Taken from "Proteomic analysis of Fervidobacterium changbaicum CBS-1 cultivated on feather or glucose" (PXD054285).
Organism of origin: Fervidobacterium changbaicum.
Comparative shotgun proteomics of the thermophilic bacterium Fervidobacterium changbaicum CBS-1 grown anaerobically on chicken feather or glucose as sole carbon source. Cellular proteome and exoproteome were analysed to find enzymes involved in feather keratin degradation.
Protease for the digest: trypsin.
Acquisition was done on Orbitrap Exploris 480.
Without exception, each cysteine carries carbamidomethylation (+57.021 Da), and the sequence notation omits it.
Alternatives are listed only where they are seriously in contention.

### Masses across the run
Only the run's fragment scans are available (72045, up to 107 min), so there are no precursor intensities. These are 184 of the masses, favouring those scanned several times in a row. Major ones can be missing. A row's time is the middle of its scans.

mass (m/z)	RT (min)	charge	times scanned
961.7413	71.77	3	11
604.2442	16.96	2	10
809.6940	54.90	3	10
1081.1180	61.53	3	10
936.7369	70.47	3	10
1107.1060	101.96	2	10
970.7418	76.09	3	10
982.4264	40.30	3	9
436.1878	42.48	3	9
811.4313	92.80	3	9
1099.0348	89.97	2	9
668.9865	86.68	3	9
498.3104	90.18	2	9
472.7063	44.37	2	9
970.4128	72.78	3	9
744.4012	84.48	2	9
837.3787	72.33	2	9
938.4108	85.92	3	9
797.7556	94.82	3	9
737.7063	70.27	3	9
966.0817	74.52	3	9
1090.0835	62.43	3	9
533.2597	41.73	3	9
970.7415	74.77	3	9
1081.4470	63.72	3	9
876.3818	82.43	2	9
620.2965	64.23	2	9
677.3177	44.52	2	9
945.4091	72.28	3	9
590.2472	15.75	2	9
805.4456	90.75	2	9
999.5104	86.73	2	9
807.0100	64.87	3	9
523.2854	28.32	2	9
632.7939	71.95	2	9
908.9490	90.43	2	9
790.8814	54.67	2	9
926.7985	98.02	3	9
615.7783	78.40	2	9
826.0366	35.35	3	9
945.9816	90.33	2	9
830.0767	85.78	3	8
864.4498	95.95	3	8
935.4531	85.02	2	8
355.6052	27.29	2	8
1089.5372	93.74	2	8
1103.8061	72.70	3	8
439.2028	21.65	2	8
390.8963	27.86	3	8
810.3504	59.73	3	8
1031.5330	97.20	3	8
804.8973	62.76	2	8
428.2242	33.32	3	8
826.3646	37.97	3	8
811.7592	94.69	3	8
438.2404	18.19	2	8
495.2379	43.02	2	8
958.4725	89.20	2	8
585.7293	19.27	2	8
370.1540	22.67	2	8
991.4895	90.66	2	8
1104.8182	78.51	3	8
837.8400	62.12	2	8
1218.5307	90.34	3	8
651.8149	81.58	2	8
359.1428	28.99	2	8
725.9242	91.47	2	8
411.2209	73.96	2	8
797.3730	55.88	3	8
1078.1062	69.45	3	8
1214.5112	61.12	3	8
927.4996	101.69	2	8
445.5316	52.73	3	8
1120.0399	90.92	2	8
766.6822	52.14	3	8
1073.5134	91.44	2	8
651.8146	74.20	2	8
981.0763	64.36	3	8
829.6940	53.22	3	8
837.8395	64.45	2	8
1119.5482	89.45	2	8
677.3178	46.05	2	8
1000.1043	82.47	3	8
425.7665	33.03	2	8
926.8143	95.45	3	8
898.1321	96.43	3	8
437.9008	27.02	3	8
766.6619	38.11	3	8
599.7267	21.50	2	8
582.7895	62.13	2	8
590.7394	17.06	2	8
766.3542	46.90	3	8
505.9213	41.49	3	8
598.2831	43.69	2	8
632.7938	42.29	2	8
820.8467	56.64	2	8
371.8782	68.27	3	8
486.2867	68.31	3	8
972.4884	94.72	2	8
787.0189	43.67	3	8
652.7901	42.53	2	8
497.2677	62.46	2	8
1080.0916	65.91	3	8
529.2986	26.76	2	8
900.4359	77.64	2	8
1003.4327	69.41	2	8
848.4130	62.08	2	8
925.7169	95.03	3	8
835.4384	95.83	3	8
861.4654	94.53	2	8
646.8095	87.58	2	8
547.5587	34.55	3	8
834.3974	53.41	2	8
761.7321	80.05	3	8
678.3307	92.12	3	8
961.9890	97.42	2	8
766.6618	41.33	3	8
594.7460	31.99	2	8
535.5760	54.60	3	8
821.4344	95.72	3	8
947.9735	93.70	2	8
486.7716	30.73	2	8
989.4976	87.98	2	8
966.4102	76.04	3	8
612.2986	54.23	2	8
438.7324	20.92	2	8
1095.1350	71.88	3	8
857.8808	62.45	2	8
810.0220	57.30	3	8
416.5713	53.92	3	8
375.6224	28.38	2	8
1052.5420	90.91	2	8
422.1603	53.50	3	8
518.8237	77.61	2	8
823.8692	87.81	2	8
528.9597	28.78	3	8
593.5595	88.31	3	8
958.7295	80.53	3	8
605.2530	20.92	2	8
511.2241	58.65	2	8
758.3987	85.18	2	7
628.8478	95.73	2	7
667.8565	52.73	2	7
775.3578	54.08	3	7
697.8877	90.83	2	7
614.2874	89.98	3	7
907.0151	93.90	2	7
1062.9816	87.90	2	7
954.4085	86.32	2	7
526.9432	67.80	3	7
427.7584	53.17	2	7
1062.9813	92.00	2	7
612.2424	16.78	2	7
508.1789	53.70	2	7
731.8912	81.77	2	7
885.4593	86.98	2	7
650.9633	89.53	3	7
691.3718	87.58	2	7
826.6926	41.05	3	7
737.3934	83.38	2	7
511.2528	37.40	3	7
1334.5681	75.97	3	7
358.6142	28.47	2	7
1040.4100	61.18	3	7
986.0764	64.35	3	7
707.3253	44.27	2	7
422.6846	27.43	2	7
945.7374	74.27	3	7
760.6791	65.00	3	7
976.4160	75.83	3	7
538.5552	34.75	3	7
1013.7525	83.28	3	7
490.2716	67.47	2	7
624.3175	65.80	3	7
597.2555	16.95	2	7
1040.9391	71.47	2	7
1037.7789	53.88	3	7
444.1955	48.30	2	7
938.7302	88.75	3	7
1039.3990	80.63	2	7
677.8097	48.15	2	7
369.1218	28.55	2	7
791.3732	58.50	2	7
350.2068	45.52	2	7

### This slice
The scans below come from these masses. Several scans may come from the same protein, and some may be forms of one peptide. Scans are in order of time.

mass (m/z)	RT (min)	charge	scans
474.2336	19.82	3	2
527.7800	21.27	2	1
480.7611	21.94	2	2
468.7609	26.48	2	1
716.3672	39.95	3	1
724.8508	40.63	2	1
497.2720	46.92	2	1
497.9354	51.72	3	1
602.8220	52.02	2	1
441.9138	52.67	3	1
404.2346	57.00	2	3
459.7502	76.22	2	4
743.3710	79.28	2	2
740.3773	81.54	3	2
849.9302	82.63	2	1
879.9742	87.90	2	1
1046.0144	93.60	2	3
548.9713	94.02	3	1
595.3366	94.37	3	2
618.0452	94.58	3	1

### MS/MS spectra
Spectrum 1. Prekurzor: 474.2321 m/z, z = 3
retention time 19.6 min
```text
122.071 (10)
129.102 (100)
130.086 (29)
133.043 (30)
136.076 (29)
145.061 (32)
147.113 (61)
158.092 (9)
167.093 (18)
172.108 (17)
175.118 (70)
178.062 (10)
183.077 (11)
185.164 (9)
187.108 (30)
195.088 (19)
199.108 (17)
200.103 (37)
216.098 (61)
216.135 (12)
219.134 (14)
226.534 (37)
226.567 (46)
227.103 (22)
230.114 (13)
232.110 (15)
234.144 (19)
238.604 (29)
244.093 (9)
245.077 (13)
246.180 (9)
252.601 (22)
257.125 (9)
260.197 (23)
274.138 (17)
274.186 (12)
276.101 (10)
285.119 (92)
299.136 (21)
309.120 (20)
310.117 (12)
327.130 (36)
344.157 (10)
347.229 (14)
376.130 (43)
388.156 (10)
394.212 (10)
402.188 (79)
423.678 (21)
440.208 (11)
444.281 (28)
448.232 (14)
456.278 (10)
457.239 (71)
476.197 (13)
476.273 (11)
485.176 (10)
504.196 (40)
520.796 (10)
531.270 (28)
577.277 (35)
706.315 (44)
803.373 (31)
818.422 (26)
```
Putative IDs:
  GHGDHVGDAVELSK - near certain, 99%
From: UPF0173 metal-dependent hydrolase CBS1_01450 (CBS1_01450, A0ABX5QQ28)
Assigned peaks: 129.102 -> y1-H2O; 130.086 -> y1-NH3; 147.113 -> y1; 167.093 -> a2; 195.088 -> b2; 216.135 -> y2-H2O; 234.144 -> y2; 252.601 -> b5++; 347.229 -> y3; 388.156 -> b8++; 423.678 -> b9++; 476.197 -> a5; 476.273 -> y4; 504.196 -> b5; 818.422 -> y8

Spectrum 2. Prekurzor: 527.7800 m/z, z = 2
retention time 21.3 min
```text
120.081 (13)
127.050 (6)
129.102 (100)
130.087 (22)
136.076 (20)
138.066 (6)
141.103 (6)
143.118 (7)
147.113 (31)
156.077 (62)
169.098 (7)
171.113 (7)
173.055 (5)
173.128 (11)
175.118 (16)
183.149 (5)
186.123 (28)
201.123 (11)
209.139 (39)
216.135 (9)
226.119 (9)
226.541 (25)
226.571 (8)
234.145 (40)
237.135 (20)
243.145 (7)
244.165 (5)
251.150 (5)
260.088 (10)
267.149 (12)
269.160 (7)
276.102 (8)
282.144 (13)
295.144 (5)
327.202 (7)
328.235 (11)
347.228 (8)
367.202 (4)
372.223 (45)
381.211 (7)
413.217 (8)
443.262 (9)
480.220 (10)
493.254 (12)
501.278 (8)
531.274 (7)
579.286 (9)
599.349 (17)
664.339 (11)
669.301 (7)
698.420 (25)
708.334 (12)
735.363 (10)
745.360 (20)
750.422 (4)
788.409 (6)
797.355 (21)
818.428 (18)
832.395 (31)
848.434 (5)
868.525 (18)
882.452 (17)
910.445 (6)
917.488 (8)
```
Compared with scan 1, this peptide measures about 366.13 Da lighter. Shared peaks include that scan's y1, y2, y3 and y8.
Putative IDs:
  HVGDAVELSK - near certain, 99%
From: UPF0173 metal-dependent hydrolase CBS1_01450 (CBS1_01450, A0ABX5QQ28)
Assigned peaks: 129.102 -> y1-H2O; 130.087 -> y1-NH3; 147.113 -> y1; 209.139 -> a2; 216.135 -> y2-H2O; 234.145 -> y2; 237.135 -> b2; 347.228 -> y3; 381.211 -> y7++; 480.220 -> b5; 579.286 -> b6; 708.334 -> b7; 818.428 -> y8; 917.488 -> y9

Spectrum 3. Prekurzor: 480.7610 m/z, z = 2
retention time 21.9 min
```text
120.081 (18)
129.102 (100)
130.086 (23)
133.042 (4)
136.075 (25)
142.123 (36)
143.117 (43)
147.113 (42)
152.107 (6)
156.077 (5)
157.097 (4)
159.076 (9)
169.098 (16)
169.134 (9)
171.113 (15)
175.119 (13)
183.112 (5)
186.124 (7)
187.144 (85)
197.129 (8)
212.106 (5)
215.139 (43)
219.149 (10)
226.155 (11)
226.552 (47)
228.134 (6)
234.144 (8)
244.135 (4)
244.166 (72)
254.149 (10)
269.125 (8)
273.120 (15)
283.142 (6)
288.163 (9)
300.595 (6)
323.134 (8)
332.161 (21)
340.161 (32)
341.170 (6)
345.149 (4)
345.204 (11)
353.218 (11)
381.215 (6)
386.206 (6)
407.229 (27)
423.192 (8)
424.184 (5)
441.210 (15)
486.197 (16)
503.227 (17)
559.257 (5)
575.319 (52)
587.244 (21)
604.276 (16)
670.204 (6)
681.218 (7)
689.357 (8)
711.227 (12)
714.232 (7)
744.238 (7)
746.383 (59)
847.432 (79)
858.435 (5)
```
Putative IDs:
  ITGNPAYPK - near certain, 99%
From: UPF0173 metal-dependent hydrolase CBS1_01450 (CBS1_01450, A0ABX5QQ28)
Assigned peaks: 129.102 -> y1-H2O; 130.086 -> y1-NH3; 136.075 -> imm(Y); 147.113 -> y1; 159.076 -> int(TG); 169.098 -> int(PA); 187.144 -> a2; 197.129 -> b2-H2O; 215.139 -> b2; 226.155 -> y2-H2O; 244.166 -> y2; 254.149 -> b3-H2O; 269.125 -> int(GNP); 273.120 -> int(TGN); 283.142 -> int(NPA); 288.163 -> y5++; 332.161 -> int(PAY); 340.161 -> int(GNPA); 386.206 -> b4; 407.229 -> y3; 575.319 -> y5; 689.357 -> y6; 746.383 -> y7; 847.432 -> y8

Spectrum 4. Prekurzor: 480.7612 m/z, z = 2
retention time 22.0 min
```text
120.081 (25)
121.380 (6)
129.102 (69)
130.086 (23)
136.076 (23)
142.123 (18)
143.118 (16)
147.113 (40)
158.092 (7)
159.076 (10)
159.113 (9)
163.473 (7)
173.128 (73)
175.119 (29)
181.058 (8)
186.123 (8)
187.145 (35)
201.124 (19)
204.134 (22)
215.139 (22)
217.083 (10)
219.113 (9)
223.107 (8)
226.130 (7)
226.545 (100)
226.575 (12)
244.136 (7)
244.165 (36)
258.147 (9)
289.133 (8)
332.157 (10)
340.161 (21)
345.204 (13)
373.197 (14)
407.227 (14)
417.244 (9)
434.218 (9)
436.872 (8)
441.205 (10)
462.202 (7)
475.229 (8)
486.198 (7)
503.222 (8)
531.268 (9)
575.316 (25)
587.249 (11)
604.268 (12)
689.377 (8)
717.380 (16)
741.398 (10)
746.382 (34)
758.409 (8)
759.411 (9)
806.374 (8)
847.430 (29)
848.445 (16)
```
The same precursor as scan 3 and at about the same time. The peaks in common include that scan's b2, y1, y2, y3, y5, y7 and y8.
Putative IDs:
  ITGNPAYPK - near certain, 99%
From: UPF0173 metal-dependent hydrolase CBS1_01450 (CBS1_01450, A0ABX5QQ28)
Assigned peaks: 129.102 -> y1-H2O; 130.086 -> y1-NH3; 136.076 -> imm(Y); 147.113 -> y1; 187.145 -> a2; 215.139 -> b2; 244.165 -> y2; 332.157 -> int(PAY); 340.161 -> int(GNPA); 407.227 -> y3; 575.316 -> y5; 746.382 -> y7; 847.430 -> y8

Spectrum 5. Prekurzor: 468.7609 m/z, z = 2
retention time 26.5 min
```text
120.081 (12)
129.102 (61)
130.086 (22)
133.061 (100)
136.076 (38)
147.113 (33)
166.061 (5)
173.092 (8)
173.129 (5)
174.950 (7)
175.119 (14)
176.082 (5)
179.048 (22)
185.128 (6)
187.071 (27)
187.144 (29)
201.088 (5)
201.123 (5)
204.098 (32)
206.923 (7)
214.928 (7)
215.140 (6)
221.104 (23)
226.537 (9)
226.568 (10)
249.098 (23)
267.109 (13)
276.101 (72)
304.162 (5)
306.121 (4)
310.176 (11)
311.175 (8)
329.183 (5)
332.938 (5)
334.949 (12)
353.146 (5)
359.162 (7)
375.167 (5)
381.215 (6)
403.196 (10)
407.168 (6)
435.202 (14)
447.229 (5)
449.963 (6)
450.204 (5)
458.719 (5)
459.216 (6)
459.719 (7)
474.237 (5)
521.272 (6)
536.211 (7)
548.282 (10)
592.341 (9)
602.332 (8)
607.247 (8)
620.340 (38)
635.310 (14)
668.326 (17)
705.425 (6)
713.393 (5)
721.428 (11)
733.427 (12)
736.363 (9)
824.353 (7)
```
Putative IDs:
  KYGATVIAN - near certain, 98%
From: UPF0173 metal-dependent hydrolase CBS1_01450 (CBS1_01450, A0ABX5QQ28)
Assigned peaks: 133.061 -> y1; 136.076 -> imm(Y); 187.071 -> y2-NH3; 204.098 -> y2; 329.183 -> int(GATV); 403.196 -> b4-NH3; 521.272 -> b5; 592.341 -> a6; 602.332 -> b6-H2O; 620.340 -> b6; 705.425 -> a7; 733.427 -> b7

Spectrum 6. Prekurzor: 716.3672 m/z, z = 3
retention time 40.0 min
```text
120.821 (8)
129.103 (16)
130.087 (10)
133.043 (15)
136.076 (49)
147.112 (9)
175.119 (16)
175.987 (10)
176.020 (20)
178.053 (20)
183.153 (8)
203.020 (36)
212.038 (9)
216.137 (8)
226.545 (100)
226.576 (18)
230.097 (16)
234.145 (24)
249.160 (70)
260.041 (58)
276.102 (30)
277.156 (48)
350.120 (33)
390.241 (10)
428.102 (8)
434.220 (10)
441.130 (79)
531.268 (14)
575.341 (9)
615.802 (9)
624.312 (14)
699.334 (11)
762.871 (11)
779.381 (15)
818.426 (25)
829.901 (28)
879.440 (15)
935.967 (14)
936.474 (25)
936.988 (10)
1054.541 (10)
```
Against scan 1, this peptide measures about 726.41 Da heavier. Recurring here: that scan's y1, y2 and y8. Moved by the same mass, divided by the ion's charge: scan 1's b5++ to 615.802 (b11++ here).
Putative IDs:
  YILVTHGHGDHVGDAVELSK - near certain, 99%
From: UPF0173 metal-dependent hydrolase CBS1_01450 (CBS1_01450, A0ABX5QQ28)
Assigned peaks: 129.103 -> y1-H2O; 130.087 -> y1-NH3; 136.076 -> imm(Y); 147.112 -> y1; 216.137 -> y2-H2O; 234.145 -> y2; 249.160 -> a2; 277.156 -> b2; 390.241 -> b3; 575.341 -> y5; 615.802 -> b11++; 779.381 -> y15++; 818.426 -> y8; 829.901 -> y16++; 879.440 -> y17++; 935.967 -> y18++; 936.474 -> y18++ 13C; 1054.541 -> y10

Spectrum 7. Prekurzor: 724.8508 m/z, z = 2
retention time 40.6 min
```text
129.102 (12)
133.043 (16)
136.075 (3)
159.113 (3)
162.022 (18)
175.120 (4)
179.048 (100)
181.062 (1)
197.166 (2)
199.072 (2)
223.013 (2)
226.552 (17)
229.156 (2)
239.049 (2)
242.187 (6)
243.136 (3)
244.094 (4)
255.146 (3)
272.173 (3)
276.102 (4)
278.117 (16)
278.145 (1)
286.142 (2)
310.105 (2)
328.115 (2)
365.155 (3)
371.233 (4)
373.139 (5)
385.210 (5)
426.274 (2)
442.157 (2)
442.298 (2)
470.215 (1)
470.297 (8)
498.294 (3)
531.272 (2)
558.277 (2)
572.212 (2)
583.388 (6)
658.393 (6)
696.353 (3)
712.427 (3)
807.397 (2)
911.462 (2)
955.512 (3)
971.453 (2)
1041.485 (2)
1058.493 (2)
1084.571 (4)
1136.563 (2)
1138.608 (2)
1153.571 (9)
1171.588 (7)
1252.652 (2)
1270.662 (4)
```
Putative IDs:
  LKEVIENEESVC - near certain, 99%
From: 1-acyl-sn-glycerol-3-phosphate acyltransferase (CBS1_04090, A0ABX5QRC5)
Assigned peaks: 133.043 -> imm(C(cam)); 179.048 -> y1; 242.187 -> b2; 243.136 -> int(IE); 244.094 -> int(EN); 278.117 -> y2; 365.155 -> y3; 371.233 -> b3; 373.139 -> int(ENE); 470.297 -> b4; 583.388 -> b5; 712.427 -> b6; 955.512 -> b8; 1084.571 -> b9; 1153.571 -> b10-H2O; 1171.588 -> b10; 1252.652 -> b11-H2O; 1270.662 -> b11

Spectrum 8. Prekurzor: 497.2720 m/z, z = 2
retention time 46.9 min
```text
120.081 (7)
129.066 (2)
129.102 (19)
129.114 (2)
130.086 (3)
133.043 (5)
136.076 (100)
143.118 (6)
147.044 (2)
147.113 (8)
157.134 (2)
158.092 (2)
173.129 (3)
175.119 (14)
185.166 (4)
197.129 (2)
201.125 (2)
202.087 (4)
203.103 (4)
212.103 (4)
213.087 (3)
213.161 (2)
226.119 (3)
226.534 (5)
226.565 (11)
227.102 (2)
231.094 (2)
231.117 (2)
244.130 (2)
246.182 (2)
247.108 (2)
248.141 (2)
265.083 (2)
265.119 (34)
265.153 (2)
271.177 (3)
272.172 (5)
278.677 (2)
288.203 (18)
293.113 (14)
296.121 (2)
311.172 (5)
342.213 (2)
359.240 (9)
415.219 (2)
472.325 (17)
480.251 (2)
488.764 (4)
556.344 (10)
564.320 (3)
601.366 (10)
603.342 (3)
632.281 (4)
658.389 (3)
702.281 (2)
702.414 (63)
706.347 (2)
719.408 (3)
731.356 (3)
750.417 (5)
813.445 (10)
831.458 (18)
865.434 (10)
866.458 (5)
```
Putative IDs:
  QYVESVIR - long shot, 35%
From: 1-acyl-sn-glycerol-3-phosphate acyltransferase (CBS1_04090, A0ABX5QRC5), if the peptide is right
Assigned peaks: 129.114 -> imm(R); 136.076 -> imm(Y); 158.092 -> y1-NH3; 175.119 -> y1; 185.166 -> int(VI-CO); 213.161 -> int(VI); 271.177 -> y2-NH3; 288.203 -> y2; 415.219 -> int(VESV); 488.764 -> parent-NH3++; 603.342 -> y5; 702.414 -> y6; 706.347 -> b6

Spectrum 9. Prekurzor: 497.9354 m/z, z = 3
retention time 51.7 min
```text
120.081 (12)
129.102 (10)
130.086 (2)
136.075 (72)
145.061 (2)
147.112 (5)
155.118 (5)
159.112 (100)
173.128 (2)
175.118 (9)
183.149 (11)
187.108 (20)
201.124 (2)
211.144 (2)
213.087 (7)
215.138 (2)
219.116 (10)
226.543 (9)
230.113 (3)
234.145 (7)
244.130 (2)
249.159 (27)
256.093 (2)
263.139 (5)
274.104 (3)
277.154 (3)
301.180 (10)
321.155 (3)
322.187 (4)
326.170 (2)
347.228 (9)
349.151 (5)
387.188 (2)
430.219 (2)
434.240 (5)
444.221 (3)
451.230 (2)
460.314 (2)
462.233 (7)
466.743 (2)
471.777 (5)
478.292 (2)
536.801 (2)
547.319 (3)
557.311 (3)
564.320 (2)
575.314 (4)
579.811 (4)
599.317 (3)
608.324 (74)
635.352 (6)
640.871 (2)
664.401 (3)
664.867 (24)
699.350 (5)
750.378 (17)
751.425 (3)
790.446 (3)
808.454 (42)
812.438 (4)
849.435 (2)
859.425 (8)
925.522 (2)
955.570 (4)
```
Putative IDs:
  YLGSELIDRGNVR - near certain, 99%
From: 1-acyl-sn-glycerol-3-phosphate acyltransferase (CBS1_04090, A0ABX5QRC5)
Assigned peaks: 136.075 -> imm(Y); 175.118 -> y1; 249.159 -> a2; 256.093 -> int(GSE-H2O); 274.104 -> int(GSE); 277.154 -> b2; 301.180 -> y5++; 387.188 -> int(LGSE); 471.777 -> y8++; 579.811 -> y10++; 599.317 -> y11-H2O++; 608.324 -> y11++; 664.867 -> y12++; 699.350 -> y6-NH3; 812.438 -> y7-NH3; 925.522 -> y8-NH3

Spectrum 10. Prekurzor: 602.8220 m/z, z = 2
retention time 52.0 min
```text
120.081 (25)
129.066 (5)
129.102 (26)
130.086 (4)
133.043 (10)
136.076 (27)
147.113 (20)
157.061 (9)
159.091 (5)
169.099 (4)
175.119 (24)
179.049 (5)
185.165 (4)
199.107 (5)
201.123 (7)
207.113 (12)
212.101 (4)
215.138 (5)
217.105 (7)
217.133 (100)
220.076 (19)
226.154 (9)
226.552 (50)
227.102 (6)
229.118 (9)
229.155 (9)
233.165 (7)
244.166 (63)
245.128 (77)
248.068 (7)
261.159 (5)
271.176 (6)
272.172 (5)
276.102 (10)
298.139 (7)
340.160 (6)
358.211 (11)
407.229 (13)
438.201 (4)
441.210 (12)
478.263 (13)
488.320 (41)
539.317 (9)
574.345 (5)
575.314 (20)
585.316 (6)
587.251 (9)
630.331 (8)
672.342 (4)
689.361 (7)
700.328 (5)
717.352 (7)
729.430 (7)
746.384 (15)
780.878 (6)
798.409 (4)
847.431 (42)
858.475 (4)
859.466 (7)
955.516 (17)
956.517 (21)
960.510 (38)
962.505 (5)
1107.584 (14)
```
Relative to scan 4, the neutral mass is about 244.12 Da heavier. The peaks in common include that scan's y1, y2, y3, y5, y7 and y8.
Putative IDs:
  PFITGNPAYPK - near certain, 99%
From: UPF0173 metal-dependent hydrolase CBS1_01450 (CBS1_01450, A0ABX5QQ28)
Assigned peaks: 120.081 -> imm(F); 129.102 -> y1-H2O; 130.086 -> y1-NH3; 136.076 -> imm(Y); 147.113 -> y1; 169.099 -> int(PA); 212.101 -> int(NP); 215.138 -> int(IT); 217.133 -> a2; 226.154 -> y2-H2O; 233.165 -> int(FI-CO); 244.166 -> y2; 245.128 -> b2; 261.159 -> int(FI); 340.160 -> int(GNPA); 358.211 -> b3; 407.229 -> y3; 478.263 -> y4; 575.314 -> y5; 630.331 -> b6; 672.342 -> y6-NH3; 689.361 -> y6; 746.384 -> y7; 798.409 -> b8; 847.431 -> y8; 960.510 -> y9; 1107.584 -> y10

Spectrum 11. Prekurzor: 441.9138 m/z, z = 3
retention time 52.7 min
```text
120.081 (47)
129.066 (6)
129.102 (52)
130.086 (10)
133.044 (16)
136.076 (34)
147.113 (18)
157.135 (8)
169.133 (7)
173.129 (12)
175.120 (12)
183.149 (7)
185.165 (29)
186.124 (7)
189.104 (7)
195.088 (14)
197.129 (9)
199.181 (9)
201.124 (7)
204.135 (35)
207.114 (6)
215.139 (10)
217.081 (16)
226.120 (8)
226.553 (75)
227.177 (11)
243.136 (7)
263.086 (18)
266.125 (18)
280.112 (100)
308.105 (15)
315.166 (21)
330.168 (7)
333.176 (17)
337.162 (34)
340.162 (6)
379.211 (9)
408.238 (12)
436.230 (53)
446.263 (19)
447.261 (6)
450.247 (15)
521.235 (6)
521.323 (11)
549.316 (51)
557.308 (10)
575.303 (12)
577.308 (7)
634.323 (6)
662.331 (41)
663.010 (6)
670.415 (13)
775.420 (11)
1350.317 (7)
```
Putative IDs:
  GHAAVLISEIEGK - near certain, 99%
From: UPF0173 metal-dependent hydrolase CBS1_01450 (CBS1_01450, A0ABX5QQ28)
Assigned peaks: 129.102 -> y1-H2O; 130.086 -> y1-NH3; 147.113 -> y1; 186.124 -> y2-H2O; 195.088 -> b2; 204.135 -> y2; 266.125 -> b3; 315.166 -> y3-H2O; 330.168 -> int(ISE); 333.176 -> y3; 337.162 -> b4; 379.211 -> y7-H2O++; 408.238 -> a5; 436.230 -> b5; 446.263 -> y4; 521.323 -> a6; 549.316 -> b6; 575.303 -> y5; 662.331 -> y6; 775.420 -> y7

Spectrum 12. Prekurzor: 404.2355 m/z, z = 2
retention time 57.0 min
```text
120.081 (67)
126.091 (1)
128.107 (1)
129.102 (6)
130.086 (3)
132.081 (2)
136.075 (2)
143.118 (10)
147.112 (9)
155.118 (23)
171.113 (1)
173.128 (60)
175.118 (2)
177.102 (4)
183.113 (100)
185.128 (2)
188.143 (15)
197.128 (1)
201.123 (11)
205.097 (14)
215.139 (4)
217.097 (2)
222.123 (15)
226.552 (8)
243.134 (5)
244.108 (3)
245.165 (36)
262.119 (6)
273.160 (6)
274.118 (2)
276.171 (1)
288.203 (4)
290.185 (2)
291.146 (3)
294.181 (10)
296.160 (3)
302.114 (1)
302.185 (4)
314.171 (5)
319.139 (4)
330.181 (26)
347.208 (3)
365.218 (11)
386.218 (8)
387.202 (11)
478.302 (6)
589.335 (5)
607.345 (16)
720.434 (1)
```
Putative IDs:
  SLEIAFK - near certain, 99%
From: 1-acyl-sn-glycerol-3-phosphate acyltransferase (CBS1_04090, A0ABX5QRC5)
Assigned peaks: 120.081 -> imm(F); 129.102 -> y1-H2O; 130.086 -> y1-NH3; 147.112 -> y1; 173.128 -> a2; 183.113 -> b2-H2O; 185.128 -> int(IA); 201.123 -> b2; 215.139 -> int(LE-CO); 243.134 -> int(LE); 276.171 -> y2-H2O; 294.181 -> y2; 296.160 -> int(EIA-H2O); 314.171 -> int(EIA); 347.208 -> y3-H2O; 365.218 -> y3; 478.302 -> y4; 589.335 -> y5-H2O; 607.345 -> y5; 720.434 -> y6

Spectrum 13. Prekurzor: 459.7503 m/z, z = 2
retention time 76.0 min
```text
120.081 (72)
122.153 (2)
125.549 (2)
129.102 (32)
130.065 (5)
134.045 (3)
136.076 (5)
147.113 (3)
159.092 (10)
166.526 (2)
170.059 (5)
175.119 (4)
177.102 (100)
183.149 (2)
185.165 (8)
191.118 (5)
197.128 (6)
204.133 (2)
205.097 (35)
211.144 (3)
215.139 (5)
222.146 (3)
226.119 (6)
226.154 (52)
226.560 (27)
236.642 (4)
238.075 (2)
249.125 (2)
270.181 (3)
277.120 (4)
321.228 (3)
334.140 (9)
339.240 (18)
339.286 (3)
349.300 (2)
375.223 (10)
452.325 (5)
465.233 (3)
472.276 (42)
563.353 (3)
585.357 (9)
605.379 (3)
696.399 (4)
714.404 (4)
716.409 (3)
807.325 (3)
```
Putative IDs:
  GFELPKLD - likely, 80%
  GFELPKID - long shot, 15%
From: UPF0173 metal-dependent hydrolase CBS1_01450 (CBS1_01450, A0ABX5QQ28)
Assigned peaks for the leading candidate: 120.081 -> imm(F); 134.045 -> y1; 177.102 -> a2; 183.149 -> int(LP-CO); 205.097 -> b2; 211.144 -> int(LP); 226.154 -> int(PK); 236.642 -> y4++; 249.125 -> int(FE-CO); 277.120 -> int(FE); 334.140 -> b3; 339.240 -> int(LPK); 375.223 -> y3; 452.325 -> int(LPKL); 472.276 -> y4; 585.357 -> y5; 696.399 -> y6-H2O; 714.404 -> y6

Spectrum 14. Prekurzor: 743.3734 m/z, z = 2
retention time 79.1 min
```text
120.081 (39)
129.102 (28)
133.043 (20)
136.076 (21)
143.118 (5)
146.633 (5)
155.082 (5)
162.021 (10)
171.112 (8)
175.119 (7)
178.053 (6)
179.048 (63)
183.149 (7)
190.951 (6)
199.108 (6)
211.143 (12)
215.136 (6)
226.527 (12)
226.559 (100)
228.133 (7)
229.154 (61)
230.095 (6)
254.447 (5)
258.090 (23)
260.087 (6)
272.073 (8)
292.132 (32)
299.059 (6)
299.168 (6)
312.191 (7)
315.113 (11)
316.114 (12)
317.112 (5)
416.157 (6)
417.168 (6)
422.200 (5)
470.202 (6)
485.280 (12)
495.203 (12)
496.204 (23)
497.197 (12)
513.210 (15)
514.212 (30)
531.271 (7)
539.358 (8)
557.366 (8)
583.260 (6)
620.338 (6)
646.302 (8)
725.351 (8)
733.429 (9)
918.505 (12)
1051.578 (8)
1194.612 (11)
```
Putative IDs:
  KYGATVIANFELC - very likely, 90%
From: UPF0173 metal-dependent hydrolase CBS1_01450 (CBS1_01450, A0ABX5QQ28)
Assigned peaks: 120.081 -> imm(F); 133.043 -> imm(C(cam)); 136.076 -> imm(Y); 179.048 -> y1; 292.132 -> y2; 620.338 -> b6; 733.429 -> b7; 918.505 -> b9; 1194.612 -> b11

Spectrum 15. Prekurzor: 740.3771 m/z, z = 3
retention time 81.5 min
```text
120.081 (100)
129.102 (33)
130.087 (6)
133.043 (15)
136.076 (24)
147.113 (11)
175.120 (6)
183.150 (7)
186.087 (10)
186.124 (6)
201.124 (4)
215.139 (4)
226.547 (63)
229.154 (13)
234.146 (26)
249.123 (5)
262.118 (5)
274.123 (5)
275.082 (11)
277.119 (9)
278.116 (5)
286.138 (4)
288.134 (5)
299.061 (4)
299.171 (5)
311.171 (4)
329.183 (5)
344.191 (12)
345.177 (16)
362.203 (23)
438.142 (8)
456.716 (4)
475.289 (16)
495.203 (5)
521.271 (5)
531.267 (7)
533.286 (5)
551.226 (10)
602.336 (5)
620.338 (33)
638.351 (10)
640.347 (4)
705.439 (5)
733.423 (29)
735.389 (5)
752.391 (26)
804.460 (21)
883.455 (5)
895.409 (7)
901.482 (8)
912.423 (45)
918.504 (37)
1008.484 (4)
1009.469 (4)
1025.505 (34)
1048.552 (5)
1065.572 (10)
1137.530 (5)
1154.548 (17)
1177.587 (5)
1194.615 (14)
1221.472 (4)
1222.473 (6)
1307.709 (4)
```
Compared with scan 14, the neutral mass is about 733.38 Da heavier. Shared peaks include that scan's b6, b7, b9 and b11. Shifted by that mass: that scan's y1 to 912.423 (y7 here), y2 to 1025.505 (y8 here).
Putative IDs:
  KYGATVIANFELCNYLQSK - near certain, 99%
From: UPF0173 metal-dependent hydrolase CBS1_01450 (CBS1_01450, A0ABX5QQ28)
Assigned peaks: 120.081 -> imm(F); 129.102 -> y1-H2O; 130.087 -> y1-NH3; 133.043 -> imm(C(cam)); 136.076 -> imm(Y); 147.113 -> y1; 186.087 -> int(AN); 201.124 -> int(TV); 234.146 -> y2; 249.123 -> int(FE-CO); 262.118 -> int(NF); 274.123 -> int(LC); 275.082 -> int(CN); 277.119 -> int(FE); 278.116 -> int(NY); 299.171 -> int(IAN); 311.171 -> int(LQS-H2O); 329.183 -> int(LQS); 344.191 -> y3-H2O; 345.177 -> y3-NH3; 362.203 -> y3; 438.142 -> int(CNY); 456.716 -> y7++; 475.289 -> y4; 521.271 -> b5; 533.286 -> b10++; 551.226 -> int(LCNY); 620.338 -> b6; 638.351 -> y5; 733.423 -> b7; 752.391 -> y6; 804.460 -> b8; 901.482 -> b9-NH3; 912.423 -> y7; 918.504 -> b9; 1008.484 -> y8-NH3; 1025.505 -> y8; 1048.552 -> b10-NH3; 1065.572 -> b10; 1137.530 -> y9-NH3; 1154.548 -> y9; 1177.587 -> b11-NH3; 1194.615 -> b11; 1307.709 -> b12

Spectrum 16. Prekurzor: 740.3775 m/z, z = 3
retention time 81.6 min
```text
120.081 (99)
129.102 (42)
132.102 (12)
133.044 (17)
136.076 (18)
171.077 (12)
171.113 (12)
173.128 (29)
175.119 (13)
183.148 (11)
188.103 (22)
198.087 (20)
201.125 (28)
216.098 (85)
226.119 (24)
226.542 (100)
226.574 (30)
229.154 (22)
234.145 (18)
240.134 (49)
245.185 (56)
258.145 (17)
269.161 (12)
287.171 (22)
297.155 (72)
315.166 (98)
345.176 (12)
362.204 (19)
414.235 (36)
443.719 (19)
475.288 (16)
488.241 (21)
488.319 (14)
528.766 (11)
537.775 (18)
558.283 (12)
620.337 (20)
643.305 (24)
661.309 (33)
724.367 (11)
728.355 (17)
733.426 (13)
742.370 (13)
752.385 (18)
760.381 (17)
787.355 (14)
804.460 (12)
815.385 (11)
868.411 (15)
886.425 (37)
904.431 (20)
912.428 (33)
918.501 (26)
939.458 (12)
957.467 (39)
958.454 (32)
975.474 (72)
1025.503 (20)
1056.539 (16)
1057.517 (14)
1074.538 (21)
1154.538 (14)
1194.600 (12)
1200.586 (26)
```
Same precursor as scan 15 and at about the same time. The peaks in common include scan 15's b11, y2, y3, y4, y6, y7, y8 and y9.
Putative IDs:
  KYGATVIANFELCNYLQSK - near certain, 99%
From: UPF0173 metal-dependent hydrolase CBS1_01450 (CBS1_01450, A0ABX5QQ28)
Assigned peaks: 120.081 -> imm(F); 129.102 -> y1-H2O; 133.044 -> imm(C(cam)); 136.076 -> imm(Y); 234.145 -> y2; 345.176 -> y3-NH3; 362.204 -> y3; 475.288 -> y4; 620.337 -> b6; 733.426 -> b7; 752.385 -> y6; 804.460 -> b8; 912.428 -> y7; 918.501 -> b9; 1025.503 -> y8; 1154.538 -> y9; 1194.600 -> b11

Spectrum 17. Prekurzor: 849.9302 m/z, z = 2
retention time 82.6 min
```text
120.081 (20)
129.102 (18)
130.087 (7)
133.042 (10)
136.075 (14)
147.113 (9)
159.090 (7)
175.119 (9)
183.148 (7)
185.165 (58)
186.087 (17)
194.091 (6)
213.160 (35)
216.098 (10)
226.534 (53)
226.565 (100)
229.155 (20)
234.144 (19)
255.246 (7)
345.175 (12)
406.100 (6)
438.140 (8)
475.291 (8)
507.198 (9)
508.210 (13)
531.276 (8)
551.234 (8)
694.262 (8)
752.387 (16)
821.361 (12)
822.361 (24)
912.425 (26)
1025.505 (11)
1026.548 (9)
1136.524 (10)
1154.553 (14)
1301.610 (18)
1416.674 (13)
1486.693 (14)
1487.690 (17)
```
Compared with scan 15, this peptide measures about 520.26 Da lighter. Recurring here: that scan's y1, y2, y4, y6, y7, y8 and y9. Moved by the same mass: scan 15's b7 to 213.160 (b2 here).
Putative IDs:
  VIANFELCNYLQSK - near certain, 99%
From: UPF0173 metal-dependent hydrolase CBS1_01450 (CBS1_01450, A0ABX5QQ28)
Assigned peaks: 120.081 -> imm(F); 129.102 -> y1-H2O; 130.087 -> y1-NH3; 133.042 -> imm(C(cam)); 136.075 -> imm(Y); 147.113 -> y1; 185.165 -> a2; 186.087 -> int(AN); 213.160 -> b2; 216.098 -> int(QS); 234.144 -> y2; 345.175 -> y3-NH3; 438.140 -> int(CNY); 475.291 -> y4; 752.387 -> y6; 912.425 -> y7; 1025.505 -> y8; 1136.524 -> y9-H2O; 1154.553 -> y9; 1301.610 -> y10; 1486.693 -> y12; 1487.690 -> y12 13C

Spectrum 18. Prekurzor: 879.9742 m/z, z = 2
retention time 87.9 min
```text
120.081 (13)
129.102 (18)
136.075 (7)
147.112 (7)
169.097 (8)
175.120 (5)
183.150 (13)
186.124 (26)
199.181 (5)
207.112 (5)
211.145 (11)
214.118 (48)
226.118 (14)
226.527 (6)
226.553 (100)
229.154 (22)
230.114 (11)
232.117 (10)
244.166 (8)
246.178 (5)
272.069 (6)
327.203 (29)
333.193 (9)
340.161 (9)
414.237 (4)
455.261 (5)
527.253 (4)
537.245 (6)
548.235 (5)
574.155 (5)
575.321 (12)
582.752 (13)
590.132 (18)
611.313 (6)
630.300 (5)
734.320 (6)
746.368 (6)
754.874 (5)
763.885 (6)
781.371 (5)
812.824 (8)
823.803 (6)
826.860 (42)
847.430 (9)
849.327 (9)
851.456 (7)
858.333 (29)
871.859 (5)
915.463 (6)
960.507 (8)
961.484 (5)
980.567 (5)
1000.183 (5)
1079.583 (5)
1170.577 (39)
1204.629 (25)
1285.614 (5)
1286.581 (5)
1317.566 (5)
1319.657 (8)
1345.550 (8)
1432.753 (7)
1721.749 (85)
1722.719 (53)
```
Relative to scan 10, the neutral mass is about 554.30 Da heavier. Shared peaks include that scan's y1, y2, y5, y8 and y9.
Putative IDs:
  NVIIDPFITGNPAYPK - near certain, 99%
From: UPF0173 metal-dependent hydrolase CBS1_01450 (CBS1_01450, A0ABX5QQ28)
Assigned peaks: 120.081 -> imm(F); 129.102 -> y1-H2O; 136.075 -> imm(Y); 147.112 -> y1; 186.124 -> a2; 214.118 -> b2; 244.166 -> y2; 327.203 -> b3; 340.161 -> int(GNPA); 575.321 -> y5; 847.430 -> y8; 960.507 -> y9; 1204.629 -> y11; 1319.657 -> y12; 1432.753 -> y13

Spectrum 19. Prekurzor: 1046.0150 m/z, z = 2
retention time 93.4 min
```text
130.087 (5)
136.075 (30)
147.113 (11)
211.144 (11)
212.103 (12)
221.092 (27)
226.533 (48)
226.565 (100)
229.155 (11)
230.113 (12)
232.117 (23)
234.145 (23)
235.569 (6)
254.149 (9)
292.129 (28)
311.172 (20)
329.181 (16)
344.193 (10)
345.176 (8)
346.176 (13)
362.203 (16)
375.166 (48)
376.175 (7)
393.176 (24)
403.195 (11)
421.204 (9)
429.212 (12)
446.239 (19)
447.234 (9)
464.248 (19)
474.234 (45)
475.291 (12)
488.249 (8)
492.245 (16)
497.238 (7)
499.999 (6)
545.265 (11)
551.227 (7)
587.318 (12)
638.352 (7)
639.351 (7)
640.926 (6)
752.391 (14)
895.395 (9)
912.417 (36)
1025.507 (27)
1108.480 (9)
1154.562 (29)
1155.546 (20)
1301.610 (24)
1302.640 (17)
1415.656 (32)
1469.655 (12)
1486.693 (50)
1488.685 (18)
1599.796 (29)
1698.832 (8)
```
Against scan 15, this peptide measures about 128.09 Da lighter. Shared peaks include that scan's y2, y3, y4, y5, y6, y7, y8 and y9. Moved by the same mass: that scan's b5 to 393.176 (b4 here), b6 to 492.245 (b5 here).
Putative IDs:
  YGATVIANFELCNYLQSK - near certain, 99%
From: UPF0173 metal-dependent hydrolase CBS1_01450 (CBS1_01450, A0ABX5QQ28)
Assigned peaks: 130.087 -> y1-NH3; 136.075 -> imm(Y); 147.113 -> y1; 212.103 -> int(GAT-H2O); 221.092 -> b2; 230.113 -> int(GAT); 234.145 -> y2; 292.129 -> b3; 311.172 -> int(LQS-H2O); 329.181 -> int(LQS); 344.193 -> y3-H2O; 345.176 -> y3-NH3; 362.203 -> y3; 375.166 -> b4-H2O; 393.176 -> b4; 446.239 -> int(IANF); 464.248 -> a5; 474.234 -> b5-H2O; 475.291 -> y4; 492.245 -> b5; 551.227 -> int(LCNY); 587.318 -> b6-H2O; 638.352 -> y5; 752.391 -> y6; 895.395 -> y7-NH3; 912.417 -> y7; 1025.507 -> y8; 1154.562 -> y9; 1301.610 -> y10; 1415.656 -> y11; 1469.655 -> y12-NH3; 1486.693 -> y12; 1599.796 -> y13; 1698.832 -> y14

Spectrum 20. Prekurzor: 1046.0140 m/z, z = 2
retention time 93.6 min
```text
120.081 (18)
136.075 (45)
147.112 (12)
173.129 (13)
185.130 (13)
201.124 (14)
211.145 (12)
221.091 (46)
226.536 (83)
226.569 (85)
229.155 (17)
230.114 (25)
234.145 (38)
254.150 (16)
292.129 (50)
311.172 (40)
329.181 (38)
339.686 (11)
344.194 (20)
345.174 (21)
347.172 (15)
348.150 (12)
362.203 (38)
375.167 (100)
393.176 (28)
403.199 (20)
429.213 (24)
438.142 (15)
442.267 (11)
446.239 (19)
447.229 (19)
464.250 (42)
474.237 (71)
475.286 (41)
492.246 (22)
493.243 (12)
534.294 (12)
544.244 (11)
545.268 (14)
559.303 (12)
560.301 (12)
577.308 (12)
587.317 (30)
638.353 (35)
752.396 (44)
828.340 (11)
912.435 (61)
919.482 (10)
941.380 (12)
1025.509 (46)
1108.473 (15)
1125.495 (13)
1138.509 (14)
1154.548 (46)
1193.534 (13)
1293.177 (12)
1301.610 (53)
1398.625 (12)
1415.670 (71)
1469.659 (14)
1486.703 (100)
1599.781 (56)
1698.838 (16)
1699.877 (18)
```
Same precursor as scan 19 and at about the same time. The peaks in common include scan 19's y7, y8, y9, y10, y11, y12, y13 and y14.
Putative IDs:
  YGATVIANFELCNYLQSK - near certain, 99%
From: UPF0173 metal-dependent hydrolase CBS1_01450 (CBS1_01450, A0ABX5QQ28)
Assigned peaks: 120.081 -> imm(F); 136.075 -> imm(Y); 147.112 -> y1; 173.129 -> int(TV-CO); 185.130 -> int(IA); 201.124 -> int(TV); 221.091 -> b2; 230.114 -> int(GAT); 234.145 -> y2; 292.129 -> b3; 311.172 -> int(LQS-H2O); 329.181 -> int(LQS); 344.194 -> y3-H2O; 345.174 -> y3-NH3; 362.203 -> y3; 375.167 -> b4-H2O; 393.176 -> b4; 438.142 -> int(CNY); 446.239 -> int(IANF); 464.250 -> a5; 474.237 -> b5-H2O; 475.286 -> y4; 492.246 -> b5; 587.317 -> b6-H2O; 638.353 -> y5; 752.396 -> y6; 912.435 -> y7; 919.482 -> b9-H2O; 1025.509 -> y8; 1154.548 -> y9; 1301.610 -> y10; 1398.625 -> y11-NH3; 1415.670 -> y11; 1469.659 -> y12-NH3; 1486.703 -> y12; 1599.781 -> y13; 1698.838 -> y14

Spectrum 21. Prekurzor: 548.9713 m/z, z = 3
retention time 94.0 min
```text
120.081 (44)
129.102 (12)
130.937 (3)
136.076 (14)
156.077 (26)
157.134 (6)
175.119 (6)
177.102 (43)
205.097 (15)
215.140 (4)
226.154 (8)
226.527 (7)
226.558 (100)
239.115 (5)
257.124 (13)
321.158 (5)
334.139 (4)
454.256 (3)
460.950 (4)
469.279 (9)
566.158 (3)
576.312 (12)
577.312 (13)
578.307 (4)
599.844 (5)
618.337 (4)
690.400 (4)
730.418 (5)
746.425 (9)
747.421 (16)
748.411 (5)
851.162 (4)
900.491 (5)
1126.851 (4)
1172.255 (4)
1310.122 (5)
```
Putative IDs:
  GFELPKLDYILVTH - near certain, 99%
From: UPF0173 metal-dependent hydrolase CBS1_01450 (CBS1_01450, A0ABX5QQ28)
Assigned peaks: 120.081 -> imm(F); 136.076 -> imm(Y); 156.077 -> y1; 177.102 -> a2; 205.097 -> b2; 226.154 -> int(PK); 239.115 -> y2-H2O; 257.124 -> y2; 334.139 -> b3; 469.279 -> y4; 599.844 -> y10++; 730.418 -> int(PKLDYI); 900.491 -> b8

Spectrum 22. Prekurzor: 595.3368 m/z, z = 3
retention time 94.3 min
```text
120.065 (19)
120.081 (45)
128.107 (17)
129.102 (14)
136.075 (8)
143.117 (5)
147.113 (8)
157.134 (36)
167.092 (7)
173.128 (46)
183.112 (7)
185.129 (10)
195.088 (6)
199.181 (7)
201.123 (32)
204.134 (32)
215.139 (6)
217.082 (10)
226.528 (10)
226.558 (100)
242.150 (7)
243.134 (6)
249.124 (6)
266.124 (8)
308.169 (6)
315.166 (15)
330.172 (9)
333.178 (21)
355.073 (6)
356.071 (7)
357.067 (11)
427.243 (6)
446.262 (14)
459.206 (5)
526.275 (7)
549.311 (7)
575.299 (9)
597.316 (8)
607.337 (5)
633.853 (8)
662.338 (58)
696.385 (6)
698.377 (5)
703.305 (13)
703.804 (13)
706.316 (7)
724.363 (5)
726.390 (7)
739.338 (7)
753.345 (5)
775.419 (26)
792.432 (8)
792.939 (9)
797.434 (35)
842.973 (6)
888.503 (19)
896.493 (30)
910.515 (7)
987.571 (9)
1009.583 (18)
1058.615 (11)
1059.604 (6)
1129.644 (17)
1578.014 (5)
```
Compared with scan 11, this peptide measures about 460.27 Da heavier. Recurring here: scan 11's y1, y2, y3, y4, y5, y6 and y7. Shifted by that mass: that scan's b3 to 726.390 (b7 here), b4 to 797.434 (b8 here), b5 to 896.493 (b9 here), b6 to 1009.583 (b10 here).
Putative IDs:
  VTFLGHAAVLISEIEGK - near certain, 99%
From: UPF0173 metal-dependent hydrolase CBS1_01450 (CBS1_01450, A0ABX5QQ28)
Assigned peaks: 120.081 -> imm(F); 129.102 -> y1-H2O; 147.113 -> y1; 167.092 -> y3++; 173.128 -> a2; 183.112 -> b2-H2O; 195.088 -> int(GH); 201.123 -> b2; 204.134 -> y2; 215.139 -> int(EI-CO); 217.082 -> int(SE); 242.150 -> int(AAV); 243.134 -> int(EI); 249.124 -> int(TF); 266.124 -> int(GHA); 308.169 -> int(LGH); 315.166 -> y3-H2O; 333.178 -> y3; 446.262 -> y4; 459.206 -> int(SEIE); 575.299 -> y5; 633.853 -> y12++; 662.338 -> y6; 726.390 -> b7; 775.419 -> y7; 792.432 -> y15++; 792.939 -> y15++ 13C; 797.434 -> b8; 842.973 -> y16++; 888.503 -> y8; 896.493 -> b9; 987.571 -> y9; 1009.583 -> b10; 1058.615 -> y10; 1129.644 -> y11

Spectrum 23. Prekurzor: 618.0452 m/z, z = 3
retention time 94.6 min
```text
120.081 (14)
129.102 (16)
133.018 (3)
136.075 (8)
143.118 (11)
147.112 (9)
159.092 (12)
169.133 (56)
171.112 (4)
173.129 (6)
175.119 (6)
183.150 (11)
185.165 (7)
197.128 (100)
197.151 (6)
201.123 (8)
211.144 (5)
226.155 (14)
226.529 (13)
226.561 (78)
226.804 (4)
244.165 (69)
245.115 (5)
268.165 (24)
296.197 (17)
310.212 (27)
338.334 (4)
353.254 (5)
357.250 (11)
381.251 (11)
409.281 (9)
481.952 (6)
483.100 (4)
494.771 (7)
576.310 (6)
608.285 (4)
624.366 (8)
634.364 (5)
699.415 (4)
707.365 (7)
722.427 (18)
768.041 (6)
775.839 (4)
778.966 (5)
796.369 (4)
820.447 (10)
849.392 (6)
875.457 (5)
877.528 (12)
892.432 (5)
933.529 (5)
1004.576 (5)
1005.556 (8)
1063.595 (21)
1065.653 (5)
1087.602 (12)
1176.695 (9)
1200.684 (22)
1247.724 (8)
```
Putative IDs:
  VPVLPVAIWGNHLVIPK - near certain, 99%
From: 1-acyl-sn-glycerol-3-phosphate acyltransferase (CBS1_04090, A0ABX5QRC5)
Assigned peaks: 129.102 -> y1-H2O; 143.118 -> int(VA-CO); 147.112 -> y1; 159.092 -> imm(W); 169.133 -> a2; 171.112 -> int(VA); 183.150 -> int(LP-CO); 197.128 -> b2; 211.144 -> int(LP); 226.155 -> y2-H2O; 244.165 -> y2; 268.165 -> int(PVA); 296.197 -> b3; 310.212 -> int(PVL); 357.250 -> y3; 381.251 -> int(LPVA); 409.281 -> b4; 624.366 -> y11++; 722.427 -> y13++; 778.966 -> y14++; 877.528 -> y8; 1063.595 -> y9; 1176.695 -> y10; 1247.724 -> y11

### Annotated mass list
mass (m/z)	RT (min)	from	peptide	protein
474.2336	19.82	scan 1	GHGDHVGDAVELSK	UPF0173 metal-dependent hydrolase CBS1_01450 (A0ABX5QQ28)
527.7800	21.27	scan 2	HVGDAVELSK	UPF0173 metal-dependent hydrolase CBS1_01450 (A0ABX5QQ28)
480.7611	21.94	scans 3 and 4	ITGNPAYPK	UPF0173 metal-dependent hydrolase CBS1_01450 (A0ABX5QQ28)
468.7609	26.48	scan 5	KYGATVIAN	UPF0173 metal-dependent hydrolase CBS1_01450 (A0ABX5QQ28)
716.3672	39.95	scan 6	YILVTHGHGDHVGDAVELSK	UPF0173 metal-dependent hydrolase CBS1_01450 (A0ABX5QQ28)
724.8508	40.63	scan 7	LKEVIENEESVC	1-acyl-sn-glycerol-3-phosphate acyltransferase (A0ABX5QRC5)
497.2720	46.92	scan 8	QYVESVIR (only a guess)	1-acyl-sn-glycerol-3-phosphate acyltransferase (A0ABX5QRC5), if the peptide is right
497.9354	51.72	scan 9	YLGSELIDRGNVR	1-acyl-sn-glycerol-3-phosphate acyltransferase (A0ABX5QRC5)
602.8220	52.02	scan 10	PFITGNPAYPK	UPF0173 metal-dependent hydrolase CBS1_01450 (A0ABX5QQ28)
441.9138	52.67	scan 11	GHAAVLISEIEGK	UPF0173 metal-dependent hydrolase CBS1_01450 (A0ABX5QQ28)
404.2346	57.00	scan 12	SLEIAFK	1-acyl-sn-glycerol-3-phosphate acyltransferase (A0ABX5QRC5)
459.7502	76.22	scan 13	GFELPKLD (I or L uncertain)	UPF0173 metal-dependent hydrolase CBS1_01450 (A0ABX5QQ28)
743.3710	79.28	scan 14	KYGATVIANFELC	UPF0173 metal-dependent hydrolase CBS1_01450 (A0ABX5QQ28)
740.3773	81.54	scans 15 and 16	KYGATVIANFELCNYLQSK	UPF0173 metal-dependent hydrolase CBS1_01450 (A0ABX5QQ28)
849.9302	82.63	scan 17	VIANFELCNYLQSK	UPF0173 metal-dependent hydrolase CBS1_01450 (A0ABX5QQ28)
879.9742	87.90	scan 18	NVIIDPFITGNPAYPK	UPF0173 metal-dependent hydrolase CBS1_01450 (A0ABX5QQ28)
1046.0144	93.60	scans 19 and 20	YGATVIANFELCNYLQSK	UPF0173 metal-dependent hydrolase CBS1_01450 (A0ABX5QQ28)
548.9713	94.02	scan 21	GFELPKLDYILVTH	UPF0173 metal-dependent hydrolase CBS1_01450 (A0ABX5QQ28)
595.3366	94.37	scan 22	VTFLGHAAVLISEIEGK	UPF0173 metal-dependent hydrolase CBS1_01450 (A0ABX5QQ28)
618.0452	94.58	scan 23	VPVLPVAIWGNHLVIPK	1-acyl-sn-glycerol-3-phosphate acyltransferase (A0ABX5QRC5)

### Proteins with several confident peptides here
- Scans 1, 2, 3, 4, 5, 6, 10, 11, 13, 14, 15, 16, 17, 18, 19, 20, 21 and 22: 15 peptides of UPF0173 metal-dependent hydrolase CBS1_01450 (CBS1_01450, A0ABX5QQ28). These scans cover residues 3-19 and 21-83 of its 228 residues.
- Scans 7, 9, 12 and 23: 4 peptides of 1-acyl-sn-glycerol-3-phosphate acyltransferase (CBS1_04090, A0ABX5QRC5). These scans cover residues 132-144, 184-190, 193-209 and 253-264 of its 264 residues. Scan 8 may belong here too.